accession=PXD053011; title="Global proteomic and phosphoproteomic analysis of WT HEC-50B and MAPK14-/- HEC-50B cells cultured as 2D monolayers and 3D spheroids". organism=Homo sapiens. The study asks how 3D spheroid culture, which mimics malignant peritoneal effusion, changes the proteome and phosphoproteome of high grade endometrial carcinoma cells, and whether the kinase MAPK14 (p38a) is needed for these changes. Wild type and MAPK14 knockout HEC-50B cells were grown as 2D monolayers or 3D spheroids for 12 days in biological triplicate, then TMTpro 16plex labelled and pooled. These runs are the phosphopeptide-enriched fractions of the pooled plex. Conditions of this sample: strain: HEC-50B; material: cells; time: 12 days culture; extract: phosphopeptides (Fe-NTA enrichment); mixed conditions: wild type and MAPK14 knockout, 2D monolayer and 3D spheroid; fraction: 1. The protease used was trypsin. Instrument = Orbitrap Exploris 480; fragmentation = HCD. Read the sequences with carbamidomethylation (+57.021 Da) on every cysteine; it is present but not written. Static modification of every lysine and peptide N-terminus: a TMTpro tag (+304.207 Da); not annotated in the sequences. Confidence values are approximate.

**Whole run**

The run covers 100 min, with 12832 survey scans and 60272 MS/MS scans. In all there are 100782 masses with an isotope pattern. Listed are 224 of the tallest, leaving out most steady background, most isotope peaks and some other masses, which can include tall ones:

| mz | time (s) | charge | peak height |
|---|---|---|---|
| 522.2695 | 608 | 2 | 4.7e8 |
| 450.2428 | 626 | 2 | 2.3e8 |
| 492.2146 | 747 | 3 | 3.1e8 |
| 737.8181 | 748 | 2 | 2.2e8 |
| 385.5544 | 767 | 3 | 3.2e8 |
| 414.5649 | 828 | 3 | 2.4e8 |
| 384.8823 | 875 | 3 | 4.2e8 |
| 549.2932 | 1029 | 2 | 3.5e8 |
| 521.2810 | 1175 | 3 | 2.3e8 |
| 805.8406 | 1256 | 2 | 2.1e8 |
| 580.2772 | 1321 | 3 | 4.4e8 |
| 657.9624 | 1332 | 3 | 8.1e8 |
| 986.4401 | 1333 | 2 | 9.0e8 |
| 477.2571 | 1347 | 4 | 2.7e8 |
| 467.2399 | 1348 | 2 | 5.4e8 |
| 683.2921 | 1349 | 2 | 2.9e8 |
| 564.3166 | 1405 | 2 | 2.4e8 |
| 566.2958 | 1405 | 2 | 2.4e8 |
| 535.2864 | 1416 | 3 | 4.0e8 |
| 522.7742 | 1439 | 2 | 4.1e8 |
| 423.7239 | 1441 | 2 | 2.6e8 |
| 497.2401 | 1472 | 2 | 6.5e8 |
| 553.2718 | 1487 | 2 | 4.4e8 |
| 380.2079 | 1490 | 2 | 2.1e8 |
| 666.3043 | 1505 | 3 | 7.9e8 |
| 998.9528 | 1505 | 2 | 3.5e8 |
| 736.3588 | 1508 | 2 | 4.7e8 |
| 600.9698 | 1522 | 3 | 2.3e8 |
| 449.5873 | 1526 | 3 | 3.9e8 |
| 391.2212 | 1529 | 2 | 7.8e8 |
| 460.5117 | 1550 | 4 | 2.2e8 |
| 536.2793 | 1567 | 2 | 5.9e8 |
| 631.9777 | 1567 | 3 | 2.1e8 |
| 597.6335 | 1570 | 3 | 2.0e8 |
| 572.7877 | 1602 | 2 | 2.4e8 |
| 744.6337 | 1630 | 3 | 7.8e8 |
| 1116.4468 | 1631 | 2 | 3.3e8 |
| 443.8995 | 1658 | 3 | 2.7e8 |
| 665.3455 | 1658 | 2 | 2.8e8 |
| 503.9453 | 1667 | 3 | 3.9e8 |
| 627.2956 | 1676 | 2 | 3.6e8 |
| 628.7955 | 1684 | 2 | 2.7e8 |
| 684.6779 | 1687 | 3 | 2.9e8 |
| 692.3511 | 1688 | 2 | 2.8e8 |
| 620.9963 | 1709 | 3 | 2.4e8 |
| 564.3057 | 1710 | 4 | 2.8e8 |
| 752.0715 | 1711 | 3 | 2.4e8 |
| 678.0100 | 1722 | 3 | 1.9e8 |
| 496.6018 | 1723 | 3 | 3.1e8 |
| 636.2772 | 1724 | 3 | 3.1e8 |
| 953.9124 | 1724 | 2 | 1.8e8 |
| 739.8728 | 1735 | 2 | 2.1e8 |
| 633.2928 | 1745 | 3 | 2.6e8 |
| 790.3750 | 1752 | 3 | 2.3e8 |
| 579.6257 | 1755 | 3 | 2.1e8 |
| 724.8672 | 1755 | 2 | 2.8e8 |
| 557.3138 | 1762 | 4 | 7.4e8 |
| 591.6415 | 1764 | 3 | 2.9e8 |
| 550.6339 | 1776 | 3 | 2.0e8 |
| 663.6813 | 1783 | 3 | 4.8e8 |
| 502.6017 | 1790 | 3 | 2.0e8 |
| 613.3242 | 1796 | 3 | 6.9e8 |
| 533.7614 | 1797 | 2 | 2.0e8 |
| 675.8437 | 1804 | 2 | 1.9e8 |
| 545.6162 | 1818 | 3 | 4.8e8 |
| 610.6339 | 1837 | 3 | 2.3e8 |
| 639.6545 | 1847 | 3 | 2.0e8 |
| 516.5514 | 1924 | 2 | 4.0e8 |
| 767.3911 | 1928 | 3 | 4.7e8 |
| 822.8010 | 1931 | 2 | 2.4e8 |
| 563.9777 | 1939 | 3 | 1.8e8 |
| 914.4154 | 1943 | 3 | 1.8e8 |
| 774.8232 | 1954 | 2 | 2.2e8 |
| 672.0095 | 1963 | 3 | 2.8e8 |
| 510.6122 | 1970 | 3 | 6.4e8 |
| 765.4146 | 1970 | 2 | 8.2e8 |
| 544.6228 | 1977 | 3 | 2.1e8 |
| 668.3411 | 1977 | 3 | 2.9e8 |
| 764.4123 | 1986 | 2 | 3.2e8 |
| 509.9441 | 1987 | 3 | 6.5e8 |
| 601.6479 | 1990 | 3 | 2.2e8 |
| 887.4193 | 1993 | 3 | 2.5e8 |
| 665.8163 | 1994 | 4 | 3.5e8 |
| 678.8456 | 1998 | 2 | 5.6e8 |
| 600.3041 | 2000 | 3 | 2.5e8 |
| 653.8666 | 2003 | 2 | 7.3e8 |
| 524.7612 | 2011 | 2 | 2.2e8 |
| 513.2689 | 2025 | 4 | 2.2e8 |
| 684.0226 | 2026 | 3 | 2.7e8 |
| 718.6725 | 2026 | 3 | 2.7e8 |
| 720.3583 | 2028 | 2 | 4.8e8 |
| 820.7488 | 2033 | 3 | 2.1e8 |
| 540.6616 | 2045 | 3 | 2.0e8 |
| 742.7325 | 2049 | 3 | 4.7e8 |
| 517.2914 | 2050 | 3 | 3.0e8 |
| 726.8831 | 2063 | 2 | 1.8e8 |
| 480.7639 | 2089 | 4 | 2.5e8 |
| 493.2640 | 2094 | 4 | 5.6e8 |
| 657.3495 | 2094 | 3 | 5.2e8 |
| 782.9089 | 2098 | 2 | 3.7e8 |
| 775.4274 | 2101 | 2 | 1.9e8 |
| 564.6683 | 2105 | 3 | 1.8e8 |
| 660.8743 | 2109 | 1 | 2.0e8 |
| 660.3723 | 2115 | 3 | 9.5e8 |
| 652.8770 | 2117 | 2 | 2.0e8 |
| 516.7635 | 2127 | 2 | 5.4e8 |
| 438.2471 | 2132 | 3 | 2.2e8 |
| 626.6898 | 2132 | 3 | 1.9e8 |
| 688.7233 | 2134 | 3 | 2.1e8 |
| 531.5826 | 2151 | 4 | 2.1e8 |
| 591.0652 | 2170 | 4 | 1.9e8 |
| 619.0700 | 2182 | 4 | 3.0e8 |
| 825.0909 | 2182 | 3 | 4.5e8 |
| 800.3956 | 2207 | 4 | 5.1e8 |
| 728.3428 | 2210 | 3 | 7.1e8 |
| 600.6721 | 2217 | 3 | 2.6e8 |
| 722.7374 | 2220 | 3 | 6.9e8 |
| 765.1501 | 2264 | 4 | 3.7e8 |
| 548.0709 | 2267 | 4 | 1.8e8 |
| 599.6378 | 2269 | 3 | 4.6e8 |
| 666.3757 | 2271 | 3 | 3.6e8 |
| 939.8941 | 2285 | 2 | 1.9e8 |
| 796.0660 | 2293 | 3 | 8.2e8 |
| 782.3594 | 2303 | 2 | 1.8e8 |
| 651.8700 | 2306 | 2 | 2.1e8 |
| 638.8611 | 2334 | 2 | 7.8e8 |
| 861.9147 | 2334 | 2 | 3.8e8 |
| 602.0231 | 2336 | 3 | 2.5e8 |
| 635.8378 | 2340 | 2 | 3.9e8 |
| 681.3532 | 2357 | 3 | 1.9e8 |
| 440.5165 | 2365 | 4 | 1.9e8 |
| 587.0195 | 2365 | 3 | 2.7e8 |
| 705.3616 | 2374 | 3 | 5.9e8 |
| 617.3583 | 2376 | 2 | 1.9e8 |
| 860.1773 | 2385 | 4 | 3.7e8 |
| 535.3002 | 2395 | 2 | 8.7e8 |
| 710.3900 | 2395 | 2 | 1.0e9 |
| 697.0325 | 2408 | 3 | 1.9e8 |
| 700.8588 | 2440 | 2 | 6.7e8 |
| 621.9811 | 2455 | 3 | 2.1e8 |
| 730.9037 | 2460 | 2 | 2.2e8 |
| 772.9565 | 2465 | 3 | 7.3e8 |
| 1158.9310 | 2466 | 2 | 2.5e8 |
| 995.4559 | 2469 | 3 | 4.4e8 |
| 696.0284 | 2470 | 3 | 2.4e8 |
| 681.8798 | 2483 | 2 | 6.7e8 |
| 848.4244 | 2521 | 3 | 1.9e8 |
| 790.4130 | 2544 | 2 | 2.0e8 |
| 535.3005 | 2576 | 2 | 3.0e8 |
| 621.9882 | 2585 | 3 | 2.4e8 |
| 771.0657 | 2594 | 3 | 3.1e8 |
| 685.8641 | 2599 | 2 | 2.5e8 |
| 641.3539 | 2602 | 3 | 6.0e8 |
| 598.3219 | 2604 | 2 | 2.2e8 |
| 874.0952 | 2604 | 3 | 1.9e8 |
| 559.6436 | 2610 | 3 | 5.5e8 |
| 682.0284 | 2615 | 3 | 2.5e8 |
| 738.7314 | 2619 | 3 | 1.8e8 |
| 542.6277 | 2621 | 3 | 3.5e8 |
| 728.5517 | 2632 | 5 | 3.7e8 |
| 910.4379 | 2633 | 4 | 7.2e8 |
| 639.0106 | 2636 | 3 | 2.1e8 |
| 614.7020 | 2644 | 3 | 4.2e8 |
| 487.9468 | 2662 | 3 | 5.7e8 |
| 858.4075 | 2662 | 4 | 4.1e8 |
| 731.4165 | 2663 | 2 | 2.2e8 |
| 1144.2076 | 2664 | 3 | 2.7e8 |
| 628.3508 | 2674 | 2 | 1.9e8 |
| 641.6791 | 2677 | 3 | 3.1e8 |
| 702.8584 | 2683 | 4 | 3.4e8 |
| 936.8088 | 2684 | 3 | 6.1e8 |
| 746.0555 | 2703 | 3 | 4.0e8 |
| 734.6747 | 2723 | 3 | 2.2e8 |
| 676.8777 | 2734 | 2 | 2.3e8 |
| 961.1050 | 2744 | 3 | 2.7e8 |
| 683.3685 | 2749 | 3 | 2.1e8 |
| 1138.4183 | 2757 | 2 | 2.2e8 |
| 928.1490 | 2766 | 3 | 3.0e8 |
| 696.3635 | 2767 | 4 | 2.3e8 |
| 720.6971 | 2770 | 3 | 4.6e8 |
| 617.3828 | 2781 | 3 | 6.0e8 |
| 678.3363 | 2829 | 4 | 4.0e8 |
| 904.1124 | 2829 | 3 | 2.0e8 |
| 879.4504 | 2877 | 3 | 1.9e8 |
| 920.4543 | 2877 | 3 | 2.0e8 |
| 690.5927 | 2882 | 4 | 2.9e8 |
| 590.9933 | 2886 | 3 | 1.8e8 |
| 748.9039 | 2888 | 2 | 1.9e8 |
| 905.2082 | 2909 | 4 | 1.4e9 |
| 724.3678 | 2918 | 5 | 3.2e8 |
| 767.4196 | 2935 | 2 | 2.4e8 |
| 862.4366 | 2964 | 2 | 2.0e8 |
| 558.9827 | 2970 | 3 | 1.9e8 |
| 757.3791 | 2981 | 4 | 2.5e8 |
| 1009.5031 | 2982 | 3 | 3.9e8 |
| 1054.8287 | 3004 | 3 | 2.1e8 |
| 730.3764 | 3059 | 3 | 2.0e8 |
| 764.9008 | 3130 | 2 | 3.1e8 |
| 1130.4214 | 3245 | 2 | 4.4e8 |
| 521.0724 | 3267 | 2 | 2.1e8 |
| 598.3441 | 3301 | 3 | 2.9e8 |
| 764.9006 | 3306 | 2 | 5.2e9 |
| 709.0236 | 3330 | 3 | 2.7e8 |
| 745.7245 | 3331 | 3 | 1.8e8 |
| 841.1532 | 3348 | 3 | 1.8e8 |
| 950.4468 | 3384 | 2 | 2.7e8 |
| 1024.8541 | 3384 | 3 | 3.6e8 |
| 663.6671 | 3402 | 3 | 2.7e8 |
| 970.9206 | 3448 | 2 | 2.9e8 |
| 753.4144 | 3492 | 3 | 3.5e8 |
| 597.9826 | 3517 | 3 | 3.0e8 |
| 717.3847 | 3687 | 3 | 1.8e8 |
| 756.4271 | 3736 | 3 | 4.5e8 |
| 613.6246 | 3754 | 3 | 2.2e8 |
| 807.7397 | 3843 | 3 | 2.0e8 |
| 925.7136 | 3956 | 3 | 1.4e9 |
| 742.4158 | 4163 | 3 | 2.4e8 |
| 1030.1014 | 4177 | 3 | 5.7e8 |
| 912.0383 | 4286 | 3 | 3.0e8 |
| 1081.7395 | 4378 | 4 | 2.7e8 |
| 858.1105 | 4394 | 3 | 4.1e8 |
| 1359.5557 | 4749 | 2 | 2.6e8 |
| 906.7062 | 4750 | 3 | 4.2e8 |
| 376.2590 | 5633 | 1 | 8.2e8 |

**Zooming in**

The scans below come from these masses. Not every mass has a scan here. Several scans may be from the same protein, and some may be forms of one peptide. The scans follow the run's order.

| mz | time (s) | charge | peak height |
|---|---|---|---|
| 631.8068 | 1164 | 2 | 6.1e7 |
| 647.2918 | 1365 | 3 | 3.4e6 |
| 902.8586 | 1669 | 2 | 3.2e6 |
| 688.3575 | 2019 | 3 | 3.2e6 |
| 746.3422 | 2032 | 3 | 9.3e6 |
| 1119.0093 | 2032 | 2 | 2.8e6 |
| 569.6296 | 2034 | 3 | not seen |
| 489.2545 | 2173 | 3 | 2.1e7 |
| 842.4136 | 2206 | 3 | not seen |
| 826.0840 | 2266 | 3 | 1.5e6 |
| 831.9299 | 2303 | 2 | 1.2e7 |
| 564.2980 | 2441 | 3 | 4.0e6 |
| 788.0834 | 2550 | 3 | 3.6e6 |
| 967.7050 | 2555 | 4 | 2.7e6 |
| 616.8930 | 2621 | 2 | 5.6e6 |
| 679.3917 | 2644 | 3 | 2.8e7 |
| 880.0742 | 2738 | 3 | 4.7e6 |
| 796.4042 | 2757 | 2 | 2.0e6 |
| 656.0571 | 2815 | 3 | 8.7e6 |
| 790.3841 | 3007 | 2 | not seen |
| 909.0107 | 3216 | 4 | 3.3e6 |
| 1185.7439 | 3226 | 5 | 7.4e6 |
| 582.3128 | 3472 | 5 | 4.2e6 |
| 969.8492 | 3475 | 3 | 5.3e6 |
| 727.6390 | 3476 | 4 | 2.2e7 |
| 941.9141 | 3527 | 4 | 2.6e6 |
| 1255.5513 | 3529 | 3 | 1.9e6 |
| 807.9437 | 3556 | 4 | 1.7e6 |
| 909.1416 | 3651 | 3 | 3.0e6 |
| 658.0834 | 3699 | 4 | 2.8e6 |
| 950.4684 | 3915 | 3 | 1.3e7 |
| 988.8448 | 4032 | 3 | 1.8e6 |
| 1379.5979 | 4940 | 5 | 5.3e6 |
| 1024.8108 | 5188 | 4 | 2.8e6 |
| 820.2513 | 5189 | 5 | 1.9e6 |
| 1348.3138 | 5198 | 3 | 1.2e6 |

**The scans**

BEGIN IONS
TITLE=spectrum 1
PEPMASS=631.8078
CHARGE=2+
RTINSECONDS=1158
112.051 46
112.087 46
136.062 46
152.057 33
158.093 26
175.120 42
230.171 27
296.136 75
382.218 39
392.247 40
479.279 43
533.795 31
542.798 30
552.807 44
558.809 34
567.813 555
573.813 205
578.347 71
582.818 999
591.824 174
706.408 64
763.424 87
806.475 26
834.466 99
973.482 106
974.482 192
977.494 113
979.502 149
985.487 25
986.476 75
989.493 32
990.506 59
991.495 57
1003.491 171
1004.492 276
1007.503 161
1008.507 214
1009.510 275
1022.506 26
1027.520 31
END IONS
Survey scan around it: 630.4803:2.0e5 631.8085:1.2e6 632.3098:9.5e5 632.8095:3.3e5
Best candidate: SSVQGASS(+79.97)R (medium, 65%) / SSVQGAS(+79.97)SR (very low, 35%)
Source protein: BAG family molecular chaperone regulator 3 (BAG3, O95817)
Assignments, assuming the first:
112.087: imm. R-NH3
158.093: y1-NH3
175.120: y1
392.247: b1
479.279: b2
578.347: b3
582.818: p-H3PO4++
706.408: b4
763.424: b5
806.475: a6
834.466: b6

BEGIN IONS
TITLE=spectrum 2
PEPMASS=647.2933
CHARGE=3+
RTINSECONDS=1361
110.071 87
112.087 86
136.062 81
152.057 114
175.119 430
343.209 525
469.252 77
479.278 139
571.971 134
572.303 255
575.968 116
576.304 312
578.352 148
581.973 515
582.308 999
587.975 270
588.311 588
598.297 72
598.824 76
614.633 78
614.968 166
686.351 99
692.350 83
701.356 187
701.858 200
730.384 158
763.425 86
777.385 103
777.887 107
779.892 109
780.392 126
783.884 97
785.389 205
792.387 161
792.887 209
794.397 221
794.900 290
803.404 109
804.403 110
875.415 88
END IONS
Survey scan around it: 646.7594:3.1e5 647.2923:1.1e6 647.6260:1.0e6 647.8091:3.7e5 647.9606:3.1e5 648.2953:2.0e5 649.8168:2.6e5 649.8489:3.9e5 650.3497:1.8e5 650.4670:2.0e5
Best candidate: SSVQGAS(+79.97)SREGS(+79.97)PAR (low, 55%) / SSVQGASS(+79.97)REGS(+79.97)PAR (low, 45%)
Source protein: BAG family molecular chaperone regulator 3 (BAG3, O95817)
Assignments, assuming the first:
112.087: imm. R-NH3
175.119: y1
343.209: y3
469.252: y5-H3PO4
479.278: b2
578.352: b3
598.297: y6-H3PO4
614.633: p-H3PO4+++
614.968: p-H3PO4+++ M+1
763.425: b5

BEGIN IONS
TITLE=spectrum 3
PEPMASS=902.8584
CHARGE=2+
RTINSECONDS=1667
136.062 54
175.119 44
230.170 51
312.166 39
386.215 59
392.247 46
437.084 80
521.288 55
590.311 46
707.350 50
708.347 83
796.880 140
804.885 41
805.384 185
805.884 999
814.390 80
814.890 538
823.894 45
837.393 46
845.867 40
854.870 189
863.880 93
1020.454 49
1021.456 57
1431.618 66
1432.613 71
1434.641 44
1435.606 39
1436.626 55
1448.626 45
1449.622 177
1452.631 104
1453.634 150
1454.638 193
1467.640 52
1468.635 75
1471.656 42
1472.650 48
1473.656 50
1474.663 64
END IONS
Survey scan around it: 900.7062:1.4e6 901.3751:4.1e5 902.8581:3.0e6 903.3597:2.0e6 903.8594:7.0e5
Best candidate: SES(+79.97)GGS(+79.97)EYGTGPGR (fairly high, 85%) / something unlisted (very low, 15%)
Source protein: Chromodomain-helicase-DNA-binding protein 3 (CHD3, Q12873)
Assignments:
175.119: y1
312.166: y3-NH3
386.215: y4
392.247: b1
521.288: b2
590.311: b3-H3PO4
707.350: y7

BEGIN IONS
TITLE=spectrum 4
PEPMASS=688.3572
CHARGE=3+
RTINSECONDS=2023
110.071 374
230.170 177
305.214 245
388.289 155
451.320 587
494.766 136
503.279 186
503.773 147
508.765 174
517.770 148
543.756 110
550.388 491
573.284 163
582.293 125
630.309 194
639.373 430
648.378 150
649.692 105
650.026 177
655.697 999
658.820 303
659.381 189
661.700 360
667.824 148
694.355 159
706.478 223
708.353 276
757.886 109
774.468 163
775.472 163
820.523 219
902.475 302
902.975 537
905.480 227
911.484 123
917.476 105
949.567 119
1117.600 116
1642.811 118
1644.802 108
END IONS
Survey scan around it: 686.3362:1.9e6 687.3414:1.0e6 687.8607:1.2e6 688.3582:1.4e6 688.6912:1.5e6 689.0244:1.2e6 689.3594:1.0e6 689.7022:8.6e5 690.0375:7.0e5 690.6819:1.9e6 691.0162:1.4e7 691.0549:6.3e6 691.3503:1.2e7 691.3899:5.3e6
Best candidate: RES(+79.97)GYHENGVVK (high, 99%)
Source protein: Translocating chain-associated membrane protein 2 (TRAM2, Q15035)
Assignments:
110.071: imm. H
305.214: intact tag
451.320: y1
508.765: b6-H3PO4++
550.388: y2
573.284: b7-H3PO4++
630.309: b8-H3PO4++
655.697: p-H3PO4+++
658.820: b9-H3PO4++
659.381: b3-H3PO4
706.478: y4
708.353: b10-H3PO4++
757.886: b11-H3PO4++
820.523: y5
949.567: y6

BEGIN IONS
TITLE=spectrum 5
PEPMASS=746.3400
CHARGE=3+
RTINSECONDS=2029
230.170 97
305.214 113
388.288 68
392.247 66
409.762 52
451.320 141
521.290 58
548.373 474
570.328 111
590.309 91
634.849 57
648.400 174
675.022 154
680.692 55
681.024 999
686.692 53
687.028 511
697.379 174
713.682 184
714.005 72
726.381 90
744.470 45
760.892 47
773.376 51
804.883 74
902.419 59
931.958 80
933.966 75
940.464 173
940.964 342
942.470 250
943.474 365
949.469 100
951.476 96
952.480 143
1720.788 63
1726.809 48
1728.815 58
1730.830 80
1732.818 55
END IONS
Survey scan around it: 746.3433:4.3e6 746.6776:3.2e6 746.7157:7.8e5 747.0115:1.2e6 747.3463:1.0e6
Best candidate: SES(+79.97)GGS(+79.97)EYGTGPGRK (fairly high, 90%)
Source protein: Chromodomain-helicase-DNA-binding protein 3 (CHD3, Q12873)
Assignments:
305.214: intact tag
392.247: b1
409.762: y5++
451.320: y1
521.290: b2
570.328: y8++
590.309: b3-H3PO4
634.849: y9++
713.682: p-H3PO4+++
726.381: y12-H3PO4++
744.470: y4-NH3

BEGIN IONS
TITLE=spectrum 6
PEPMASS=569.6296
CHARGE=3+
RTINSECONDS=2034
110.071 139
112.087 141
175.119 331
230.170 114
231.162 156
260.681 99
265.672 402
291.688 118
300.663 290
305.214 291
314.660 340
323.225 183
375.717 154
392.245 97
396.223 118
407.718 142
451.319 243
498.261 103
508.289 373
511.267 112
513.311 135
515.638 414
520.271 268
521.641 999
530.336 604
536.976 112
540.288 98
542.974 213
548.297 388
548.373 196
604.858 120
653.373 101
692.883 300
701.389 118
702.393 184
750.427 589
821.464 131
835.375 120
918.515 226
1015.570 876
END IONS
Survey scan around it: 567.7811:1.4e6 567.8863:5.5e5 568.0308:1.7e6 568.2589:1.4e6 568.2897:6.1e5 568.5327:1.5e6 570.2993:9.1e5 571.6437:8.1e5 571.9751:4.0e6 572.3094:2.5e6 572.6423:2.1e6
Best candidate: RS(+79.97)PPAPGLQPM(+15.99)R (fairly high, 90%)
Source protein: Fos-related antigen 2 (FOSL2, P15408)
Assignments:
112.087: imm. R-NH3
175.119: y1
231.162: b1++
265.672: b2-H3PO4++
305.214: intact tag
314.660: b2++
375.717: y7-CH4SO++
396.223: int(PGLQ)
407.718: y7++
508.289: y10-CH4SO++
530.336: b2-H3PO4
536.976: p-H3PO4+++
540.288: y10++
548.297: p-CH4SO+++
653.373: y6-CH4SO
750.427: y7-CH4SO
821.464: y8-CH4SO
918.515: y9-CH4SO
1015.570: y10-CH4SO

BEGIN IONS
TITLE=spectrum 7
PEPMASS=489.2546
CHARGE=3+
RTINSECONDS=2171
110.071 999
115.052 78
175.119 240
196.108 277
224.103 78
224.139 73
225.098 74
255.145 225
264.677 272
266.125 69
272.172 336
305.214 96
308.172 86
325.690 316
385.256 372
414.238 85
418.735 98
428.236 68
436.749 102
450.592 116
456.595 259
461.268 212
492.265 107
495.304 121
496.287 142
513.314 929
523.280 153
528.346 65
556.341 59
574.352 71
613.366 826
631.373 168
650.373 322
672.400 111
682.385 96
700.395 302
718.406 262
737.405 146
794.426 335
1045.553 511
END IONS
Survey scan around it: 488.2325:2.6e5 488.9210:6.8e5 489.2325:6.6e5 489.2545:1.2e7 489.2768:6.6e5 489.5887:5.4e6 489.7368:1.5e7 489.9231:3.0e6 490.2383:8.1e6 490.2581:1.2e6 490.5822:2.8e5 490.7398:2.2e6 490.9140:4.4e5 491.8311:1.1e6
Best candidate: S(+79.97)SLGSHQLPR (low, 55%) / SS(+79.97)LGSHQLPR (low, 45%)
Source protein: BAG family molecular chaperone regulator 3 (BAG3, O95817)
Assignments, assuming the first:
110.071: imm. H
175.119: y1
225.098: int(SH)
255.145: y2-NH3
266.125: int(HQ)
272.172: y2
305.214: intact tag
325.690: y5++
385.256: y3
428.236: b6-H3PO4++
456.595: p-H3PO4+++
461.268: b2-H3PO4
492.265: b7-H3PO4++
495.304: y4-H2O
496.287: y4-NH3
513.314: y4
574.352: b3-H3PO4
631.373: b4-H3PO4
650.373: y5
718.406: b5-H3PO4
737.405: y6
794.426: y7

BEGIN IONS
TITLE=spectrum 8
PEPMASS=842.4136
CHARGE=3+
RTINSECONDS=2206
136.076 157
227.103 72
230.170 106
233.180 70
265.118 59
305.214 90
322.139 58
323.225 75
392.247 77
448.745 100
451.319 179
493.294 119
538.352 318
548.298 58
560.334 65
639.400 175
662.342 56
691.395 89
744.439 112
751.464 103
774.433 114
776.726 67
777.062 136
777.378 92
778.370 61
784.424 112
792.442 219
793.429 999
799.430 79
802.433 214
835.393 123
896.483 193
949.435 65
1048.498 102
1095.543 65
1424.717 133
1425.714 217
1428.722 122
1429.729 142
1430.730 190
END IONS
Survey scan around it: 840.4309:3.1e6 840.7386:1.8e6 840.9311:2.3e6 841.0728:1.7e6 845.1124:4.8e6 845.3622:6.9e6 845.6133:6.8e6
Best candidate: TSPTTPEASATNS(+79.97)PCTSK (low, 55%) / TSPTTPEAS(+79.97)ATNSPCTSK (very low, 20%) / TSPTTPEASAT(+79.97)NSPCTSK (very low, 10%)
Source protein: Chromodomain-helicase-DNA-binding protein 3 (CHD3, Q12873)
Assignments, assuming the first:
305.214: intact tag
448.745: y5++
451.319: y1
493.294: b2
538.352: y2
639.400: y3
691.395: b4
774.433: b5-H2O
792.442: b5
799.430: y4
896.483: y5

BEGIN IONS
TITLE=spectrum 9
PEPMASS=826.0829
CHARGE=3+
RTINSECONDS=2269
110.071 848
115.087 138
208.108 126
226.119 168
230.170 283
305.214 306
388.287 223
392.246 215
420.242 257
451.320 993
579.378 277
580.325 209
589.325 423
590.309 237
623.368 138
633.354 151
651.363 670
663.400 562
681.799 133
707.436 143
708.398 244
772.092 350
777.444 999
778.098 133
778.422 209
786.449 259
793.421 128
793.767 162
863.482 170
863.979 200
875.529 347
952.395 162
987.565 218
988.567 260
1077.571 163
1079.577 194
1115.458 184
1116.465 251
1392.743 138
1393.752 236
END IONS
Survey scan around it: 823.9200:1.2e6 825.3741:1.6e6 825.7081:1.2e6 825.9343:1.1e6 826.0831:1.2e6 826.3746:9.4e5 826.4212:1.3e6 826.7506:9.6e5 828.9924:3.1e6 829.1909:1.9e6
Best candidate: SQS(+79.97)PLRGM(+15.99)PETTQPDK (medium, 65%) / something unlisted (very low, 35%)
Source protein: BAG family molecular chaperone regulator 3 (BAG3, O95817), if the peptide is right
Assignments:
305.214: intact tag
392.246: b1
451.320: y1
580.325: b8-H3PO4++
589.325: b3-H3PO4
663.400: y3
793.421: p-H3PO4+++

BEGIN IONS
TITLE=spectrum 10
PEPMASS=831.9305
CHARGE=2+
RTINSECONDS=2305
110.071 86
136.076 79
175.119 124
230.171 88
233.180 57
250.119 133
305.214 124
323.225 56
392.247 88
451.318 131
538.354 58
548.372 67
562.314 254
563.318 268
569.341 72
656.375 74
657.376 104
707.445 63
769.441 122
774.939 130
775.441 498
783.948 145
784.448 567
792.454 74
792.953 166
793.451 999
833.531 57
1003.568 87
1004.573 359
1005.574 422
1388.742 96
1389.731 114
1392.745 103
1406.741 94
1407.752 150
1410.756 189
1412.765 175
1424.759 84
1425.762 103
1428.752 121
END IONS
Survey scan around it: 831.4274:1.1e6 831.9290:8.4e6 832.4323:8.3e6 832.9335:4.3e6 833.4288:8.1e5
Best candidate: SST(+79.97)PLHSPSPIR (low, 55%) / SS(+79.97)TPLHSPSPIR (very low, 35%)
Source protein: BAG family molecular chaperone regulator 3 (BAG3, O95817)
Assignments, assuming the first:
110.071: imm. H
175.119: y1
305.214: intact tag
392.247: b1
562.314: b3-H3PO4
569.341: y5
656.375: y6
1003.568: y9

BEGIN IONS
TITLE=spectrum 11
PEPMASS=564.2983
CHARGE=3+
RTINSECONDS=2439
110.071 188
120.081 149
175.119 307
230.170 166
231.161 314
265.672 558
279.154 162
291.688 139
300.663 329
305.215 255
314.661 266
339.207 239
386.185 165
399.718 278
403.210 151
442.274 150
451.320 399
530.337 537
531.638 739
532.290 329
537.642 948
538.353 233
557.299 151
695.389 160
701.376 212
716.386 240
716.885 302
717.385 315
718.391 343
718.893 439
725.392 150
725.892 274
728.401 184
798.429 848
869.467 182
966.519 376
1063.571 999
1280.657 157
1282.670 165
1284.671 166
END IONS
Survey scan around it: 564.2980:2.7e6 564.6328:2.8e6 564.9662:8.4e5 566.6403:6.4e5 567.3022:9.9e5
Relative to scan 6, this peptide measures about 15.99 Da lighter. The peaks in common include that scan's b1++, b2++ and y1. Shifted by that mass, divided by the ion's charge: that scan's y7++ to 399.718, y10++ to 532.290.
Best candidate: RS(+79.97)PPAPGLQPMR (high, 99%)
Source protein: Fos-related antigen 2 (FOSL2, P15408)
Assignments:
175.119: y1
231.161: b1++
265.672: b2-H3PO4++
305.215: intact tag
314.661: b2++
386.185: y3-NH3
399.718: y7++
403.210: y3
530.337: b2-H3PO4
531.638: p-H3PO4+++
532.290: y10++
701.376: y6
798.429: y7
869.467: y8
966.519: y9
1063.571: y10

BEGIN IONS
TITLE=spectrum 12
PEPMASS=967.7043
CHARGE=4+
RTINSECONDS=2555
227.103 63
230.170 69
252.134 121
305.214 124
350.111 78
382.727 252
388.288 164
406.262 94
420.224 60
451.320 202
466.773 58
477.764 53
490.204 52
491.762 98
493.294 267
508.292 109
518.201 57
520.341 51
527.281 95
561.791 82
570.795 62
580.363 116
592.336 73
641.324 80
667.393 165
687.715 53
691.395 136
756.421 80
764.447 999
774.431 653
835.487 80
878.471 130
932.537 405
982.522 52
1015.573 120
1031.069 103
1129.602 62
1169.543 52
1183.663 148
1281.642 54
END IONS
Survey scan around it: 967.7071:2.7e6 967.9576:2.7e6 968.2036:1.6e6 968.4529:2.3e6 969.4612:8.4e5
Best candidate: TSPTT(+79.97)PEASATNS(+79.97)PCTSKPAT(+79.97)PAPSEK (medium, 75%) / TSPTT(+79.97)PEAS(+79.97)ATNSPCTSKPAT(+79.97)PAPSEK (very low, 10%) / TSPTT(+79.97)PEASAT(+79.97)NSPCTSKPAT(+79.97)PAPSEK (very low, 5%)
Source protein: Chromodomain-helicase-DNA-binding protein 3 (CHD3, Q12873)
Assignments, assuming the first:
227.103: int(PE)
305.214: intact tag
350.111: int(PAT(+79.97))
382.727: y4++
406.262: b1
451.320: y1
466.773: y6++
493.294: b2
508.292: y7-H3PO4++
518.201: int(PAT(+79.97)PA)
520.341: int(SK)
580.363: y2
592.336: y9-H3PO4++
641.324: y9++
667.393: y3
691.395: b4
764.447: y4
774.431: b5-H3PO4
835.487: y5
878.471: int(PCTSK)
932.537: y6
1015.573: y7-H3PO4
1031.069: y14-H3PO4++
1169.543: b8
1183.663: y9-H3PO4
1281.642: y9

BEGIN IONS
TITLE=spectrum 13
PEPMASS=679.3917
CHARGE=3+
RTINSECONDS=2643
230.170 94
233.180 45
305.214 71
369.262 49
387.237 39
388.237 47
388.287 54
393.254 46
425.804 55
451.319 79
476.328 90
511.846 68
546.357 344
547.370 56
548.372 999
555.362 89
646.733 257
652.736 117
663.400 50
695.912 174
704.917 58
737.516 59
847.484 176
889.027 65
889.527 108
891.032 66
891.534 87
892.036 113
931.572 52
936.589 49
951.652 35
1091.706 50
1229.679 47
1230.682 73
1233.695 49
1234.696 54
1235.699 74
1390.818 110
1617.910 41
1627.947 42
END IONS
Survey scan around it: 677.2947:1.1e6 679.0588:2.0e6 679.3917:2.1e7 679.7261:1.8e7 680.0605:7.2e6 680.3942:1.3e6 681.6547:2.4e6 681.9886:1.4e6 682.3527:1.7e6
Best candidate: KLTAS(+79.97)PSDPK (high, 99%)
Source protein: Putative Polycomb group protein ASXL2 (ASXL2, Q76L83)
Assignments:
305.214: intact tag
369.262: b1++
425.804: b2++
451.319: y1
476.328: b3++
511.846: b4++
546.357: b5-H3PO4++
548.372: y2
646.733: p-H3PO4+++
663.400: y3
695.912: b8-H3PO4++
737.516: b1
847.484: y5
951.652: b3
1091.706: b5-H3PO4
1390.818: b8-H3PO4

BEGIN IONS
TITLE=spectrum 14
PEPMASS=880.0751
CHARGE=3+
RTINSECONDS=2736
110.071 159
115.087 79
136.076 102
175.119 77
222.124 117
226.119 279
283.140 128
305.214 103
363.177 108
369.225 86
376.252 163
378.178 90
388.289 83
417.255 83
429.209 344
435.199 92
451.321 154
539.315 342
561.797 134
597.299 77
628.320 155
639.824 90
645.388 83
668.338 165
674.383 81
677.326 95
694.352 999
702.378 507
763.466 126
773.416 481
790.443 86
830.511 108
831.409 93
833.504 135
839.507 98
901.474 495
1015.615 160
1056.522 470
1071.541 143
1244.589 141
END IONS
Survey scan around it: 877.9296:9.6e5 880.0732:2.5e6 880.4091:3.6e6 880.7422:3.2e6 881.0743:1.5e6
Best candidate: AYYAQTS(+79.97)PQGMPQHPPAPQGQ (fairly high, 90%) / AYYAQT(+79.97)SPQGMPQHPPAPQGQ (very low, 10%)
Source protein: Far upstream element-binding protein 1 (FUBP1, Q96AE4)
Assignments, assuming the first:
110.071: imm. H
136.076: imm. Y
226.119: int(PQ)
283.140: int(PQG)
305.214: intact tag
363.177: int(PQH)
376.252: b1
429.209: y4
539.315: b2
597.299: y6
628.320: int(PQHPPA)
674.383: a3
677.326: y7-NH3
694.352: y7
702.378: b3
773.416: b4
831.409: y8
901.474: b5
1056.522: y10
1071.541: b7-H3PO4
1244.589: y12

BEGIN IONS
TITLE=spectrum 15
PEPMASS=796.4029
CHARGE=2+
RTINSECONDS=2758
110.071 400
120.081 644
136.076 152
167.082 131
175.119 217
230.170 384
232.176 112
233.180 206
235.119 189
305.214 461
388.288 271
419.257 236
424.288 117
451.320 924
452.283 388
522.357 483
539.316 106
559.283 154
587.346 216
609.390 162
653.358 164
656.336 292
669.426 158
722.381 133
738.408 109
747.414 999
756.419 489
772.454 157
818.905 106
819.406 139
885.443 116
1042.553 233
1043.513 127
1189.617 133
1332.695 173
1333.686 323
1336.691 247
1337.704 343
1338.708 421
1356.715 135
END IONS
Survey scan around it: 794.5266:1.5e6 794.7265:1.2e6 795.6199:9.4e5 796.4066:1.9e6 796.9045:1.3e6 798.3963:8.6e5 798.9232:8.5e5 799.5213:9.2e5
Best candidate: FSGGS(+79.97)YSAK (high, 99%)
Source protein: Serine/threonine-protein kinase MRCK alpha (CDC42BPA, Q5VT25)
Assignments:
120.081: imm. F
136.076: imm. Y
305.214: intact tag
424.288: a1
451.320: y1
452.283: b1
522.357: y2
539.316: b2
609.390: y3
653.358: b4
722.381: b5-H3PO4
747.414: p-H3PO4++
772.454: y4
885.443: b6-H3PO4
1042.553: y8-H3PO4
1043.513: b8-H3PO4

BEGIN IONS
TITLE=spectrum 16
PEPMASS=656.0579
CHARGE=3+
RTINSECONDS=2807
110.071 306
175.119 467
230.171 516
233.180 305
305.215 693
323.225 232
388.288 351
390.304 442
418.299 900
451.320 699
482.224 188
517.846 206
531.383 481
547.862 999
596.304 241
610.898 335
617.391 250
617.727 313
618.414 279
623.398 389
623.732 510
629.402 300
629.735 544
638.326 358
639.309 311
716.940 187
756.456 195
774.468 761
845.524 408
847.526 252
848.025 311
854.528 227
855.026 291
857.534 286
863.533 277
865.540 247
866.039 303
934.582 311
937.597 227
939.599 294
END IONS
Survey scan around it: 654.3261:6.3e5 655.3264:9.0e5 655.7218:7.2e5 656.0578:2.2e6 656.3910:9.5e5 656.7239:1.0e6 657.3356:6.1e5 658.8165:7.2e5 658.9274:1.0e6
Best candidate: IISSS(+79.97)PNKK (medium, 65%) / IISS(+79.97)SPNKK (very low, 30%)
Source protein: Zinc finger protein 507 (ZNF507, Q8TCN5)
Assignments, assuming the first:
305.215: intact tag
390.304: a1
418.299: b1
451.320: y1
531.383: b2
547.862: y4++
618.414: b3
623.398: p-H3PO4+++
623.732: p-H3PO4+++ M+1
774.468: b5-H3PO4

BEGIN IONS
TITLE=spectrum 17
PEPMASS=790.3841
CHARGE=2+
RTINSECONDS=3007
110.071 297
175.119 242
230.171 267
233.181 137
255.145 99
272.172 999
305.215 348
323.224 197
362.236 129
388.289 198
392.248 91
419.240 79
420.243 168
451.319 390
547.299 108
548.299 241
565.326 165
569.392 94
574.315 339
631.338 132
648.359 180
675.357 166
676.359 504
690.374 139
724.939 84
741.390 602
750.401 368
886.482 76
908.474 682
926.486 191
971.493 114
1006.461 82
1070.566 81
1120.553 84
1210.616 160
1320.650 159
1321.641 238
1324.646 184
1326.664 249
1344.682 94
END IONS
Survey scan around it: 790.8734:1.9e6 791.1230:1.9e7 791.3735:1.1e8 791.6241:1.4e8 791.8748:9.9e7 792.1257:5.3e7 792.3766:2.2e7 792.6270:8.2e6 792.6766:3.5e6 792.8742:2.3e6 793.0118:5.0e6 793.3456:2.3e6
Best candidate: GPDGPWGVGT(+79.97)PR (high, 99%)
Source protein: Rho guanine nucleotide exchange factor 40 (ARHGEF40, Q8TER5)
Assignments:
175.119: y1
255.145: y2-NH3
272.172: y2
305.215: intact tag
362.236: b1
574.315: b3
631.338: b4
741.390: p-H3PO4++
908.474: y9-H3PO4
971.493: b7
1006.461: y9
1070.566: b8
1120.553: y11-H3PO4
1210.616: b10-H3PO4

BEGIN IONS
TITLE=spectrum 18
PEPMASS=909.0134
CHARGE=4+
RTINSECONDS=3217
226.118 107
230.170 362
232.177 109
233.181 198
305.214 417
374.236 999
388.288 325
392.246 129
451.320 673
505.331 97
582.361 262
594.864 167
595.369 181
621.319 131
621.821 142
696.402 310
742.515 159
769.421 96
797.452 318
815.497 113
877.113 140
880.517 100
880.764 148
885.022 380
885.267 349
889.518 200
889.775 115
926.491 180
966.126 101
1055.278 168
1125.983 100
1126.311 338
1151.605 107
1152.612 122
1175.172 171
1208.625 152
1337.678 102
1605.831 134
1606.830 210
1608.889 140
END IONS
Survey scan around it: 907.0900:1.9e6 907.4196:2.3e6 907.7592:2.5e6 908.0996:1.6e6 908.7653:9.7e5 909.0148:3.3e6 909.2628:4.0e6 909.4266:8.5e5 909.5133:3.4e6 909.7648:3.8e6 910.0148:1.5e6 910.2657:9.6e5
Best candidate: S(+79.97)PGVEKPIVKPTAGAGPQETNMK (fairly high, 90%)
Source protein: Putative Polycomb group protein ASXL2 (ASXL2, Q76L83)
Assignments:
226.118: int(AGP)
305.214: intact tag
451.320: y1
582.361: y2
594.864: b6-H3PO4++
595.369: b6-H3PO4++ M+1
696.402: y3
742.515: int(KPIV)
797.452: y4
815.497: int(PGVEK)
926.491: y5
1151.605: y7
1152.612: y7 M+1
1208.625: y8
1605.831: y13
1606.830: y13 M+1

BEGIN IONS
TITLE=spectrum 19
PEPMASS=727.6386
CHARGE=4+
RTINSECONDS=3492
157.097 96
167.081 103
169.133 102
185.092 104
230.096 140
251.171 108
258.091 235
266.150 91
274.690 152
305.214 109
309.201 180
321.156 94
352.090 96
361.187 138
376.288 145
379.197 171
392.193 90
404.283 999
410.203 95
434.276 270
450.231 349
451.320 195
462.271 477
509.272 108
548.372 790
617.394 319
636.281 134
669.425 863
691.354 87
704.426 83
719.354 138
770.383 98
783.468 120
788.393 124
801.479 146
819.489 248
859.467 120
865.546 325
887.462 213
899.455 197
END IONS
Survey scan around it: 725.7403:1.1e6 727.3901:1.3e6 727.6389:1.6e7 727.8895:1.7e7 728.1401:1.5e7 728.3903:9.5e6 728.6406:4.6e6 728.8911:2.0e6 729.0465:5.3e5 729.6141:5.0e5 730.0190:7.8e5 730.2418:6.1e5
Best candidate: VPPAPVPCPPPSPGPSAVPSS(+79.97)PK (fairly high, 90%)
Source protein: BAG family molecular chaperone regulator 3 (BAG3, O95817)
Assignments:
157.097: int(PS-CO)
167.081: int(PS-H2O)
185.092: int(PS)
230.096: int(PC-CO)
258.091: int(PC)
266.150: int(PPA)
274.690: y2++
305.214: intact tag
309.201: y3-H3PO4++
352.090: int(PSS(+79.97))
376.288: a1
379.197: int(PPPS)
404.283: b1
410.203: int(PGPSA)
450.231: y5++
451.320: y1
462.271: int(PPAPV)
509.272: int(PGPSAV)
548.372: y2
617.394: y3-H3PO4
636.281: int(PCPPPS)
669.425: b4
704.426: y4-H3PO4
801.479: y5-H3PO4
865.546: b6
899.455: y5

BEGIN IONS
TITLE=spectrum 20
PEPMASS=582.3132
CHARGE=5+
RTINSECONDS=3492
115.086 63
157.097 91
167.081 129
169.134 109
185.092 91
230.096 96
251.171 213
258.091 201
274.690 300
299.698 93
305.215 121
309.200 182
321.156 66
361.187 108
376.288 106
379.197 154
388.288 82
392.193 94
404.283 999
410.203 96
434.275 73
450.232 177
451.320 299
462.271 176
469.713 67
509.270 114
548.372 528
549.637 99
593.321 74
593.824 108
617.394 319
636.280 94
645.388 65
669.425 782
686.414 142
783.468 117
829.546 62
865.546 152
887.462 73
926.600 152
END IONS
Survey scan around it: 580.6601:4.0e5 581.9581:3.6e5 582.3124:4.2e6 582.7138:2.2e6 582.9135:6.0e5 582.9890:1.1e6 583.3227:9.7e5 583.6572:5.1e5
Same neutral mass as scan 19, at another charge and at about the same time. The peaks in common include scan 19's b1, b4, b6, y1, y2, y2++ and y5++.
Best candidate: VPPAPVPCPPPSPGPSAVPSS(+79.97)PK (fairly high, 90%)
Source protein: BAG family molecular chaperone regulator 3 (BAG3, O95817)
Assignments:
157.097: int(PS-CO)
167.081: int(PS-H2O)
185.092: int(PS)
230.096: int(PC-CO)
258.091: int(PC)
274.690: y2++
305.215: intact tag
309.200: y3-H3PO4++
376.288: a1
379.197: int(PPPS)
404.283: b1
410.203: int(PGPSA)
450.232: y5++
451.320: y1
462.271: int(PPAPV)
509.270: int(PGPSAV)
548.372: y2
617.394: y3-H3PO4
636.280: int(PCPPPS)
669.425: b4
865.546: b6

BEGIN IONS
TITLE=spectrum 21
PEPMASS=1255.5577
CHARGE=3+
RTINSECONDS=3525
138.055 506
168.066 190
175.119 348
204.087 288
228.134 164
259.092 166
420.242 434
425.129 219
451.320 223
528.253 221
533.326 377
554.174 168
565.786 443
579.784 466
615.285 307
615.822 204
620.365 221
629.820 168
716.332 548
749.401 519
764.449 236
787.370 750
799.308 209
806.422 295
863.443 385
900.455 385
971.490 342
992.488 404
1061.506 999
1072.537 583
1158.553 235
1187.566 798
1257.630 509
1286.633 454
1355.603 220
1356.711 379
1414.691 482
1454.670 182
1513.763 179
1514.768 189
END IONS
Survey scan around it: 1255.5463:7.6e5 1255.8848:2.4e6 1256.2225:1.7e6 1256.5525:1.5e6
Best candidate: DISEGGES(+79.97)PVVQS(+79.97)DEEEVQVDTALATSHTDR (high, 99%)
Source protein: Dysbindin (DTNBP1, Q96EV8)
Assignments:
175.119: y1
228.134: int(VQ)
259.092: int(EE)
420.242: b1
528.253: y4
533.326: b2
615.285: y5
716.332: y6
749.401: b4
787.370: y7
806.422: b5
863.443: b6
900.455: y8
971.490: y9
992.488: b7
1061.506: b8-H3PO4
1072.537: y10
1158.553: b9-H3PO4
1187.566: y11
1257.630: b10-H3PO4
1286.633: y12
1355.603: b10
1414.691: y13
1454.670: b11
1513.763: y14
1514.768: y14 M+1

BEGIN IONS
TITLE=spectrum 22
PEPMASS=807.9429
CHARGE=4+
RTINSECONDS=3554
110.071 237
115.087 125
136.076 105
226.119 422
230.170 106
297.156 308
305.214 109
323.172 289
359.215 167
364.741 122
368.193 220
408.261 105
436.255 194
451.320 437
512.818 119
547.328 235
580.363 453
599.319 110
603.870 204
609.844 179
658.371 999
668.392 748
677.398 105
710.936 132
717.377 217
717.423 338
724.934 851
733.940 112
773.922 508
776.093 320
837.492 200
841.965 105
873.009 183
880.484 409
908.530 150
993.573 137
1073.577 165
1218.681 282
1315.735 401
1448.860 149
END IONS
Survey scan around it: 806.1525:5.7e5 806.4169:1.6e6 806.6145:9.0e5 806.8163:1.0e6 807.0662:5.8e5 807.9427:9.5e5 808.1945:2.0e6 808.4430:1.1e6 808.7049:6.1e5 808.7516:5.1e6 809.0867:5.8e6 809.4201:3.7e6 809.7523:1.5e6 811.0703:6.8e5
Best candidate: AKSES(+79.97)LELPQAAPPQIYHEK (fairly high, 90%) / AKS(+79.97)ESLELPQAAPPQIYHEK (very low, 5%)
Source protein: Josephin-1 (JOSD1, Q15040)
Assignments, assuming the first:
110.071: imm. H
136.076: imm. Y
226.119: int(PQ)
297.156: int(PQA)
305.214: intact tag
323.172: int(PPQ)
359.215: y3++
368.193: int(PQAA)
436.255: int(PPQI)
451.320: y1
512.818: b4++
547.328: b5-H3PO4++
580.363: y2
599.319: int(PPQIY)
603.870: b6-H3PO4++
609.844: y7++
658.371: y8++
668.392: b7-H3PO4++
717.377: b7++
717.423: y3
724.934: b8-H3PO4++
773.922: b8++
837.492: b10-H3PO4++
841.965: y12++
873.009: b11-H3PO4++
880.484: y4
908.530: b12-H3PO4++
993.573: y5
1218.681: y7
1315.735: y8
1448.860: b8-H3PO4

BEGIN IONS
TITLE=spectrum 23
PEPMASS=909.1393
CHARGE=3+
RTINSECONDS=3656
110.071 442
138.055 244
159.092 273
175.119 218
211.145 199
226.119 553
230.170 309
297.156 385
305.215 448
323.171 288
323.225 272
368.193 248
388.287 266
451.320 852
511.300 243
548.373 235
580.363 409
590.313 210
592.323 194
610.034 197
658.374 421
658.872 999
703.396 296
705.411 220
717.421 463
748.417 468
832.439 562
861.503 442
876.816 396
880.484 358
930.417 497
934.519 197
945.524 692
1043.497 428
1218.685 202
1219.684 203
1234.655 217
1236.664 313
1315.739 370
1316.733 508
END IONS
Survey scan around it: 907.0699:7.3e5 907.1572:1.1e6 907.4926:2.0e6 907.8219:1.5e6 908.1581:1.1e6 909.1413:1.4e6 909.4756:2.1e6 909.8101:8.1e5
Relative to scan 22, this peptide measures about 503.35 Da lighter. Shared peaks include that scan's y1, y2, y3, y4, y7, y8 and y8++.
Best candidate: SES(+79.97)LELPQAAPPQIYHEK (medium, 75%) / S(+79.97)ESLELPQAAPPQIYHEK (very low, 20%)
Source protein: Josephin-1 (JOSD1, Q15040)
Assignments, assuming the first:
110.071: imm. H
211.145: int(LP)
226.119: int(PQ)
297.156: int(PQA)
305.215: intact tag
323.171: int(PPQ)
368.193: int(PQAA)
451.320: y1
580.363: y2
590.313: b3-H3PO4
658.374: y8++
703.396: b4-H3PO4
717.421: y3
832.439: b5-H3PO4
880.484: y4
930.417: b5
945.524: b6-H3PO4
1043.497: b6
1218.685: y7
1219.684: y7 M+1
1315.739: y8
1316.733: y8 M+1

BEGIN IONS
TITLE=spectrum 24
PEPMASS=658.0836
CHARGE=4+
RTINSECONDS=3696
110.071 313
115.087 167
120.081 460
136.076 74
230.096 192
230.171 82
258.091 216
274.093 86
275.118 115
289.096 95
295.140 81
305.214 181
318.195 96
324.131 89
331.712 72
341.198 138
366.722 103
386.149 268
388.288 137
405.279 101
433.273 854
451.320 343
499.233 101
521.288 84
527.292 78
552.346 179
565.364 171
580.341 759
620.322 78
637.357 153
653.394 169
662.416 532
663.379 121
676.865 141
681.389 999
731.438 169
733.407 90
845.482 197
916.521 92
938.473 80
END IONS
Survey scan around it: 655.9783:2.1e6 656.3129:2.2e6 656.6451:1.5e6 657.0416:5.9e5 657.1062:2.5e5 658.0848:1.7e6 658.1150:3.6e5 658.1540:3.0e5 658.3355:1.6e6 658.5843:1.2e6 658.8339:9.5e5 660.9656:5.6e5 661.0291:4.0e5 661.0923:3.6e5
Best candidate: QFTPCQLLADHANS(+79.97)PNK (high, 99%)
Source protein: Trifunctional enzyme subunit alpha, mitochondrial (HADHA, P40939)
Assignments:
110.071: imm. H
120.081: imm. F
230.096: int(PC-CO)
258.091: int(PC)
289.096: int(CQ)
305.214: intact tag
324.131: int(ADH)
331.712: y3++
386.149: int(PCQ)
405.279: a1
433.273: b1
451.320: y1
499.233: y6-NH3++
527.292: y7-H3PO4++
552.346: a2
565.364: y2
580.341: b2
620.322: y9-H3PO4++
653.394: a3
662.416: y3
663.379: b3-H2O
676.865: y10-H3PO4++
681.389: b3
731.438: y4-H3PO4
733.407: y11-H3PO4++
845.482: y5-H3PO4
916.521: y6-H3PO4
938.473: b5

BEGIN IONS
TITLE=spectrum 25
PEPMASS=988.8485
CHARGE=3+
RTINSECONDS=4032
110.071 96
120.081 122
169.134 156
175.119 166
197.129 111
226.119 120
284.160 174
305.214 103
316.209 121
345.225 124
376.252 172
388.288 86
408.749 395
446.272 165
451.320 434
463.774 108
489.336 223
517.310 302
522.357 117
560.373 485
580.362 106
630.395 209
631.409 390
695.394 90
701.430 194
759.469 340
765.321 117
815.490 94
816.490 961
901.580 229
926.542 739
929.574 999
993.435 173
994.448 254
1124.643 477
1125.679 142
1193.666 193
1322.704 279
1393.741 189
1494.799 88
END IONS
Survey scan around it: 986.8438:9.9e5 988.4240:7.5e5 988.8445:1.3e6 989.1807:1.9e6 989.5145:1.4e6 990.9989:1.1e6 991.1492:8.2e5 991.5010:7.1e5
Best candidate: ALAAQGLPVSCTAES(+79.97)PTPQALATGIR (high, 98%)
Source protein: Uroporphyrinogen-III synthase (Mgu, P10746)
Assignments:
169.134: int(PV-CO)
175.119: y1
197.129: int(PV)
226.119: int(PQ)
284.160: int(PVS)
305.214: intact tag
345.225: y3
376.252: b1
446.272: y4
463.774: y9++
489.336: b2
517.310: y5
560.373: b3
630.395: y6
631.409: b4
701.430: y7
759.469: b5
816.490: b6
901.580: a7
926.542: y9
929.574: b7
1124.643: y11
1193.666: y12-H3PO4
1322.704: y13-H3PO4
1393.741: y14-H3PO4
1494.799: y15-H3PO4

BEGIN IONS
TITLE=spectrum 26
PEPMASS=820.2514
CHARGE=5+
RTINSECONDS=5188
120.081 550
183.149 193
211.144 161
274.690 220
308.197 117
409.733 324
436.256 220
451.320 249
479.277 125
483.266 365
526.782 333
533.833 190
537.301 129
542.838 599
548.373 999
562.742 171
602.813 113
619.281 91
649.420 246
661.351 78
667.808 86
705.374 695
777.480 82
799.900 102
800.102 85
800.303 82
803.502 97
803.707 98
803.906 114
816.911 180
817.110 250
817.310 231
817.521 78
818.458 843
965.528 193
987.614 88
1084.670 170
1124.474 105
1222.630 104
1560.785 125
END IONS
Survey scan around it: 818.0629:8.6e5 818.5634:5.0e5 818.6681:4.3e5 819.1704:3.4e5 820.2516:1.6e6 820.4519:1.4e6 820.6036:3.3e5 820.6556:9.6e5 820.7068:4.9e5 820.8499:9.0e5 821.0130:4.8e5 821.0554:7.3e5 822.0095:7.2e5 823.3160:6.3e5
Best candidate: SSPELFSS(+79.97)TVLPLPADSPTHQPLLLPPLQTPK at M+1 (low, 55%) / SSPELFSST(+79.97)VLPLPADSPTHQPLLLPPLQTPK at M+1 (very low, 15%) / SSPELFSSTVLPLPADS(+79.97)PTHQPLLLPPLQTPK at M+1 (very low, 10%) / SSPELFS(+79.97)STVLPLPADSPTHQPLLLPPLQTPK at M+1 (very low, 5%)
Source protein: Putative Polycomb group protein ASXL2 (ASXL2, Q76L83)
Assignments, assuming the first:
120.081: imm. F
183.149: int(LP-CO)
211.144: int(LP)
274.690: y2++
308.197: int(PLP)
436.256: int(PPLQ)
451.320: y1
479.277: b2
533.833: y7-H2O++
537.301: int(PPLQT)
542.838: y7++
548.373: y2
649.420: y3
705.374: b4
777.480: y4
818.458: b5
965.528: b6
987.614: y6
1084.670: y7
1222.630: b9-H3PO4

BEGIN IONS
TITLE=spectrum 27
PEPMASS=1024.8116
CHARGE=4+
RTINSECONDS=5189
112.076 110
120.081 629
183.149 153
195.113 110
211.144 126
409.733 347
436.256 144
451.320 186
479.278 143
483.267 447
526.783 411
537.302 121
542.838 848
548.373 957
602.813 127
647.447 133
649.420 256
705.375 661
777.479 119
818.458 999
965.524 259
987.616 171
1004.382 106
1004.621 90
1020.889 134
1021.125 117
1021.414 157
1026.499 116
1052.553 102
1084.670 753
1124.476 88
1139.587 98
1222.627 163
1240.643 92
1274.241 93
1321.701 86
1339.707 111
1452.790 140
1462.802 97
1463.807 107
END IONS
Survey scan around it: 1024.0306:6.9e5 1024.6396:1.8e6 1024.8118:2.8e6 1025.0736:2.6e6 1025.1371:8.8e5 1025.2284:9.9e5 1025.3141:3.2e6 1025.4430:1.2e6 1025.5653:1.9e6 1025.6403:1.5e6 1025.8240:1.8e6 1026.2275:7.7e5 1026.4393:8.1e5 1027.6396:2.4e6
Best candidate: SSPELFSSTVLPLPADS(+79.97)PTHQPLLLPPLQTPK (medium, 80%) / SSPELFSSTVLPLPADSPT(+79.97)HQPLLLPPLQTPK (very low, 10%)
Source protein: Putative Polycomb group protein ASXL2 (ASXL2, Q76L83)
Assignments, assuming the first:
120.081: imm. F
183.149: int(LP-CO)
195.113: int(PP)
211.144: int(LP)
436.256: int(PPLQ)
451.320: y1
479.278: b2
537.302: int(PPLQT)
542.838: y7++
548.373: y2
649.420: y3
705.375: b4
777.479: y4
818.458: b5
965.524: b6
987.616: y6
1052.553: b7
1084.670: y7
1139.587: b8
1222.627: b9-H2O
1240.643: b9
1321.701: b10-H2O
1339.707: b10
1452.790: b11

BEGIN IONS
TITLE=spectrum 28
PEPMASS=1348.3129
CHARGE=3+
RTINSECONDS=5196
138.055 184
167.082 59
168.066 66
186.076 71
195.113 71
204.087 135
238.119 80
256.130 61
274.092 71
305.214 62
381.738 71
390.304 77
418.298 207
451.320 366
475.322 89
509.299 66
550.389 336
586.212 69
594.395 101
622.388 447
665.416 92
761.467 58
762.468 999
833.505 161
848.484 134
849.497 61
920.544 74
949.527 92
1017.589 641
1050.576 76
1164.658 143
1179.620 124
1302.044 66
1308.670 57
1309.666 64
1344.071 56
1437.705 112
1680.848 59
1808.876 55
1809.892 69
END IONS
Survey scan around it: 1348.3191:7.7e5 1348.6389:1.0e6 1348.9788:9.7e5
Best candidate: IGFPETTEEELEEIASENS(+79.97)DCIFPSAPDVK at M+1 (low, 50%) / IGFPETTEEELEEIAS(+79.97)ENSDCIFPSAPDVK at M+1 (low, 45%)
Source protein: Serine-threonine kinase receptor-associated protein (STRAP, Q9Y3F4)
Assignments, assuming the first:
238.119: int(PSA-H2O)
256.130: int(PSA)
305.214: intact tag
381.738: y4++
390.304: a1
418.298: b1
451.320: y1
475.322: b2
509.299: y7++
550.389: y2
594.395: a3
622.388: b3
665.416: y3
762.468: y4
833.505: y5
848.484: b5
920.544: y6
949.527: b6
1017.589: y7
1050.576: b7
1164.658: y8
1179.620: b8
1308.670: b9
1309.666: b9 M+1
1437.705: b10
1808.876: b13
1809.892: b13 M+1

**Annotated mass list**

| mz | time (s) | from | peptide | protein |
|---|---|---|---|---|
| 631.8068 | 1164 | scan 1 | SSVQGASS(+79.97)R (site uncertain) | BAG3 |
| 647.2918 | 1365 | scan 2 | SSVQGAS(+79.97)SREGS(+79.97)PAR (site uncertain) | BAG3 |
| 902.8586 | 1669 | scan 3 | SES(+79.97)GGS(+79.97)EYGTGPGR | CHD3 |
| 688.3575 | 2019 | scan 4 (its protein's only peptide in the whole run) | RES(+79.97)GYHENGVVK | TRAM2 (rests on one peptide) |
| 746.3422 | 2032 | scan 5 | SES(+79.97)GGS(+79.97)EYGTGPGRK | CHD3 |
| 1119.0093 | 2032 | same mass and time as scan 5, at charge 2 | SES(+79.97)GGS(+79.97)EYGTGPGRK | CHD3 |
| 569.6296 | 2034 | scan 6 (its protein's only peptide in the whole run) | RS(+79.97)PPAPGLQPM(+15.99)R | FOSL2 (rests on one peptide) |
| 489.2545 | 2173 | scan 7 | S(+79.97)SLGSHQLPR (site uncertain) | BAG3 |
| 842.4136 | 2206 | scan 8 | TSPTTPEASATNS(+79.97)PCTSK (site uncertain) | CHD3 |
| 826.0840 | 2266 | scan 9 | SQS(+79.97)PLRGM(+15.99)PETTQPDK (uncertain) | BAG3, if the peptide is right |
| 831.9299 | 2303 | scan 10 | SST(+79.97)PLHSPSPIR (site uncertain) | BAG3 |
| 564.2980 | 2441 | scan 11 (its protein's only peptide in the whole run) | RS(+79.97)PPAPGLQPMR | FOSL2 (rests on one peptide) |
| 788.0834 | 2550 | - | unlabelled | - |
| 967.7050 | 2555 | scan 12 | TSPTT(+79.97)PEASATNS(+79.97)PCTSKPAT(+79.97)PAPSEK (site uncertain) | CHD3 |
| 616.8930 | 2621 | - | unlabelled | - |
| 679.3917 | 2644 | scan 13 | KLTAS(+79.97)PSDPK | ASXL2 |
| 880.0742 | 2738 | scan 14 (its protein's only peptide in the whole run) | AYYAQTS(+79.97)PQGMPQHPPAPQGQ (site uncertain) | FUBP1 (rests on one peptide) |
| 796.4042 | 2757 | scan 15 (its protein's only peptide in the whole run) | FSGGS(+79.97)YSAK | CDC42BPA (rests on one peptide) |
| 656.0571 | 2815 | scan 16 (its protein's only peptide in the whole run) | IISSS(+79.97)PNKK (site uncertain) | ZNF507 (rests on one peptide) |
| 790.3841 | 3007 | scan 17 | GPDGPWGVGT(+79.97)PR | ARHGEF40 |
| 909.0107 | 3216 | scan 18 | S(+79.97)PGVEKPIVKPTAGAGPQETNMK | ASXL2 |
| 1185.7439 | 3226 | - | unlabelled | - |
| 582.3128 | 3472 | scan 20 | VPPAPVPCPPPSPGPSAVPSS(+79.97)PK | BAG3 |
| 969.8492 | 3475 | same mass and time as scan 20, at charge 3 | VPPAPVPCPPPSPGPSAVPSS(+79.97)PK | BAG3 |
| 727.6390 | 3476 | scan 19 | VPPAPVPCPPPSPGPSAVPSS(+79.97)PK | BAG3 |
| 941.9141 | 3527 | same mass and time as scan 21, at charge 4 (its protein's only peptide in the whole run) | DISEGGES(+79.97)PVVQS(+79.97)DEEEVQVDTALATSHTDR | DTNBP1 (rests on one peptide) |
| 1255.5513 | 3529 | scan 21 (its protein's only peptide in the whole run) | DISEGGES(+79.97)PVVQS(+79.97)DEEEVQVDTALATSHTDR | DTNBP1 (rests on one peptide) |
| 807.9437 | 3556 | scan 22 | AKSES(+79.97)LELPQAAPPQIYHEK (site uncertain) | JOSD1 |
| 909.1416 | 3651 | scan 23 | SES(+79.97)LELPQAAPPQIYHEK (site uncertain) | JOSD1 |
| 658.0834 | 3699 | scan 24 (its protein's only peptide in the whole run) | QFTPCQLLADHANS(+79.97)PNK | HADHA (rests on one peptide) |
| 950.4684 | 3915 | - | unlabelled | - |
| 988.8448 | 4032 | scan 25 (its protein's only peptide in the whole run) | ALAAQGLPVSCTAES(+79.97)PTPQALATGIR | Mgu (rests on one peptide) |
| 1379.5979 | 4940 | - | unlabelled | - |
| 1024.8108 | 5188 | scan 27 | SSPELFSSTVLPLPADS(+79.97)PTHQPLLLPPLQTPK (site uncertain) | ASXL2 |
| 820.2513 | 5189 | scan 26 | SSPELFSS(+79.97)TVLPLPADSPTHQPLLLPPLQTPK at M+1 (site uncertain) | ASXL2 |
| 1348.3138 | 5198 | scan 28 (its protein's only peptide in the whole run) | IGFPETTEEELEEIASENS(+79.97)DCIFPSAPDVK at M+1 (site uncertain) | STRAP (rests on one peptide) |

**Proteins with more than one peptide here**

- Scans 1, 2, 7, 10, 19 and 20: 5 peptides of BAG family molecular chaperone regulator 3 (BAG3, O95817). These scans cover residues 194-203, 268-294 and 366-388 of its 575 residues. Scan 9 may belong here too.
- Scans 3, 5, 8 and 12: 4 peptides of Chromodomain-helicase-DNA-binding protein 3 (CHD3, Q12873). These scans cover residues 88-102 and 1537-1563 of its 2000 residues.
- Scans 13, 18, 26 and 27: 3 peptides of Putative Polycomb group protein ASXL2 (ASXL2, Q76L83). These scans cover residues 391-400, 530-552 and 1284-1315 of its 1435 residues.
- Scans 22 and 23: 2 peptides of Josephin-1 (JOSD1, Q15040). These scans cover residues 11-30 of its 202 residues.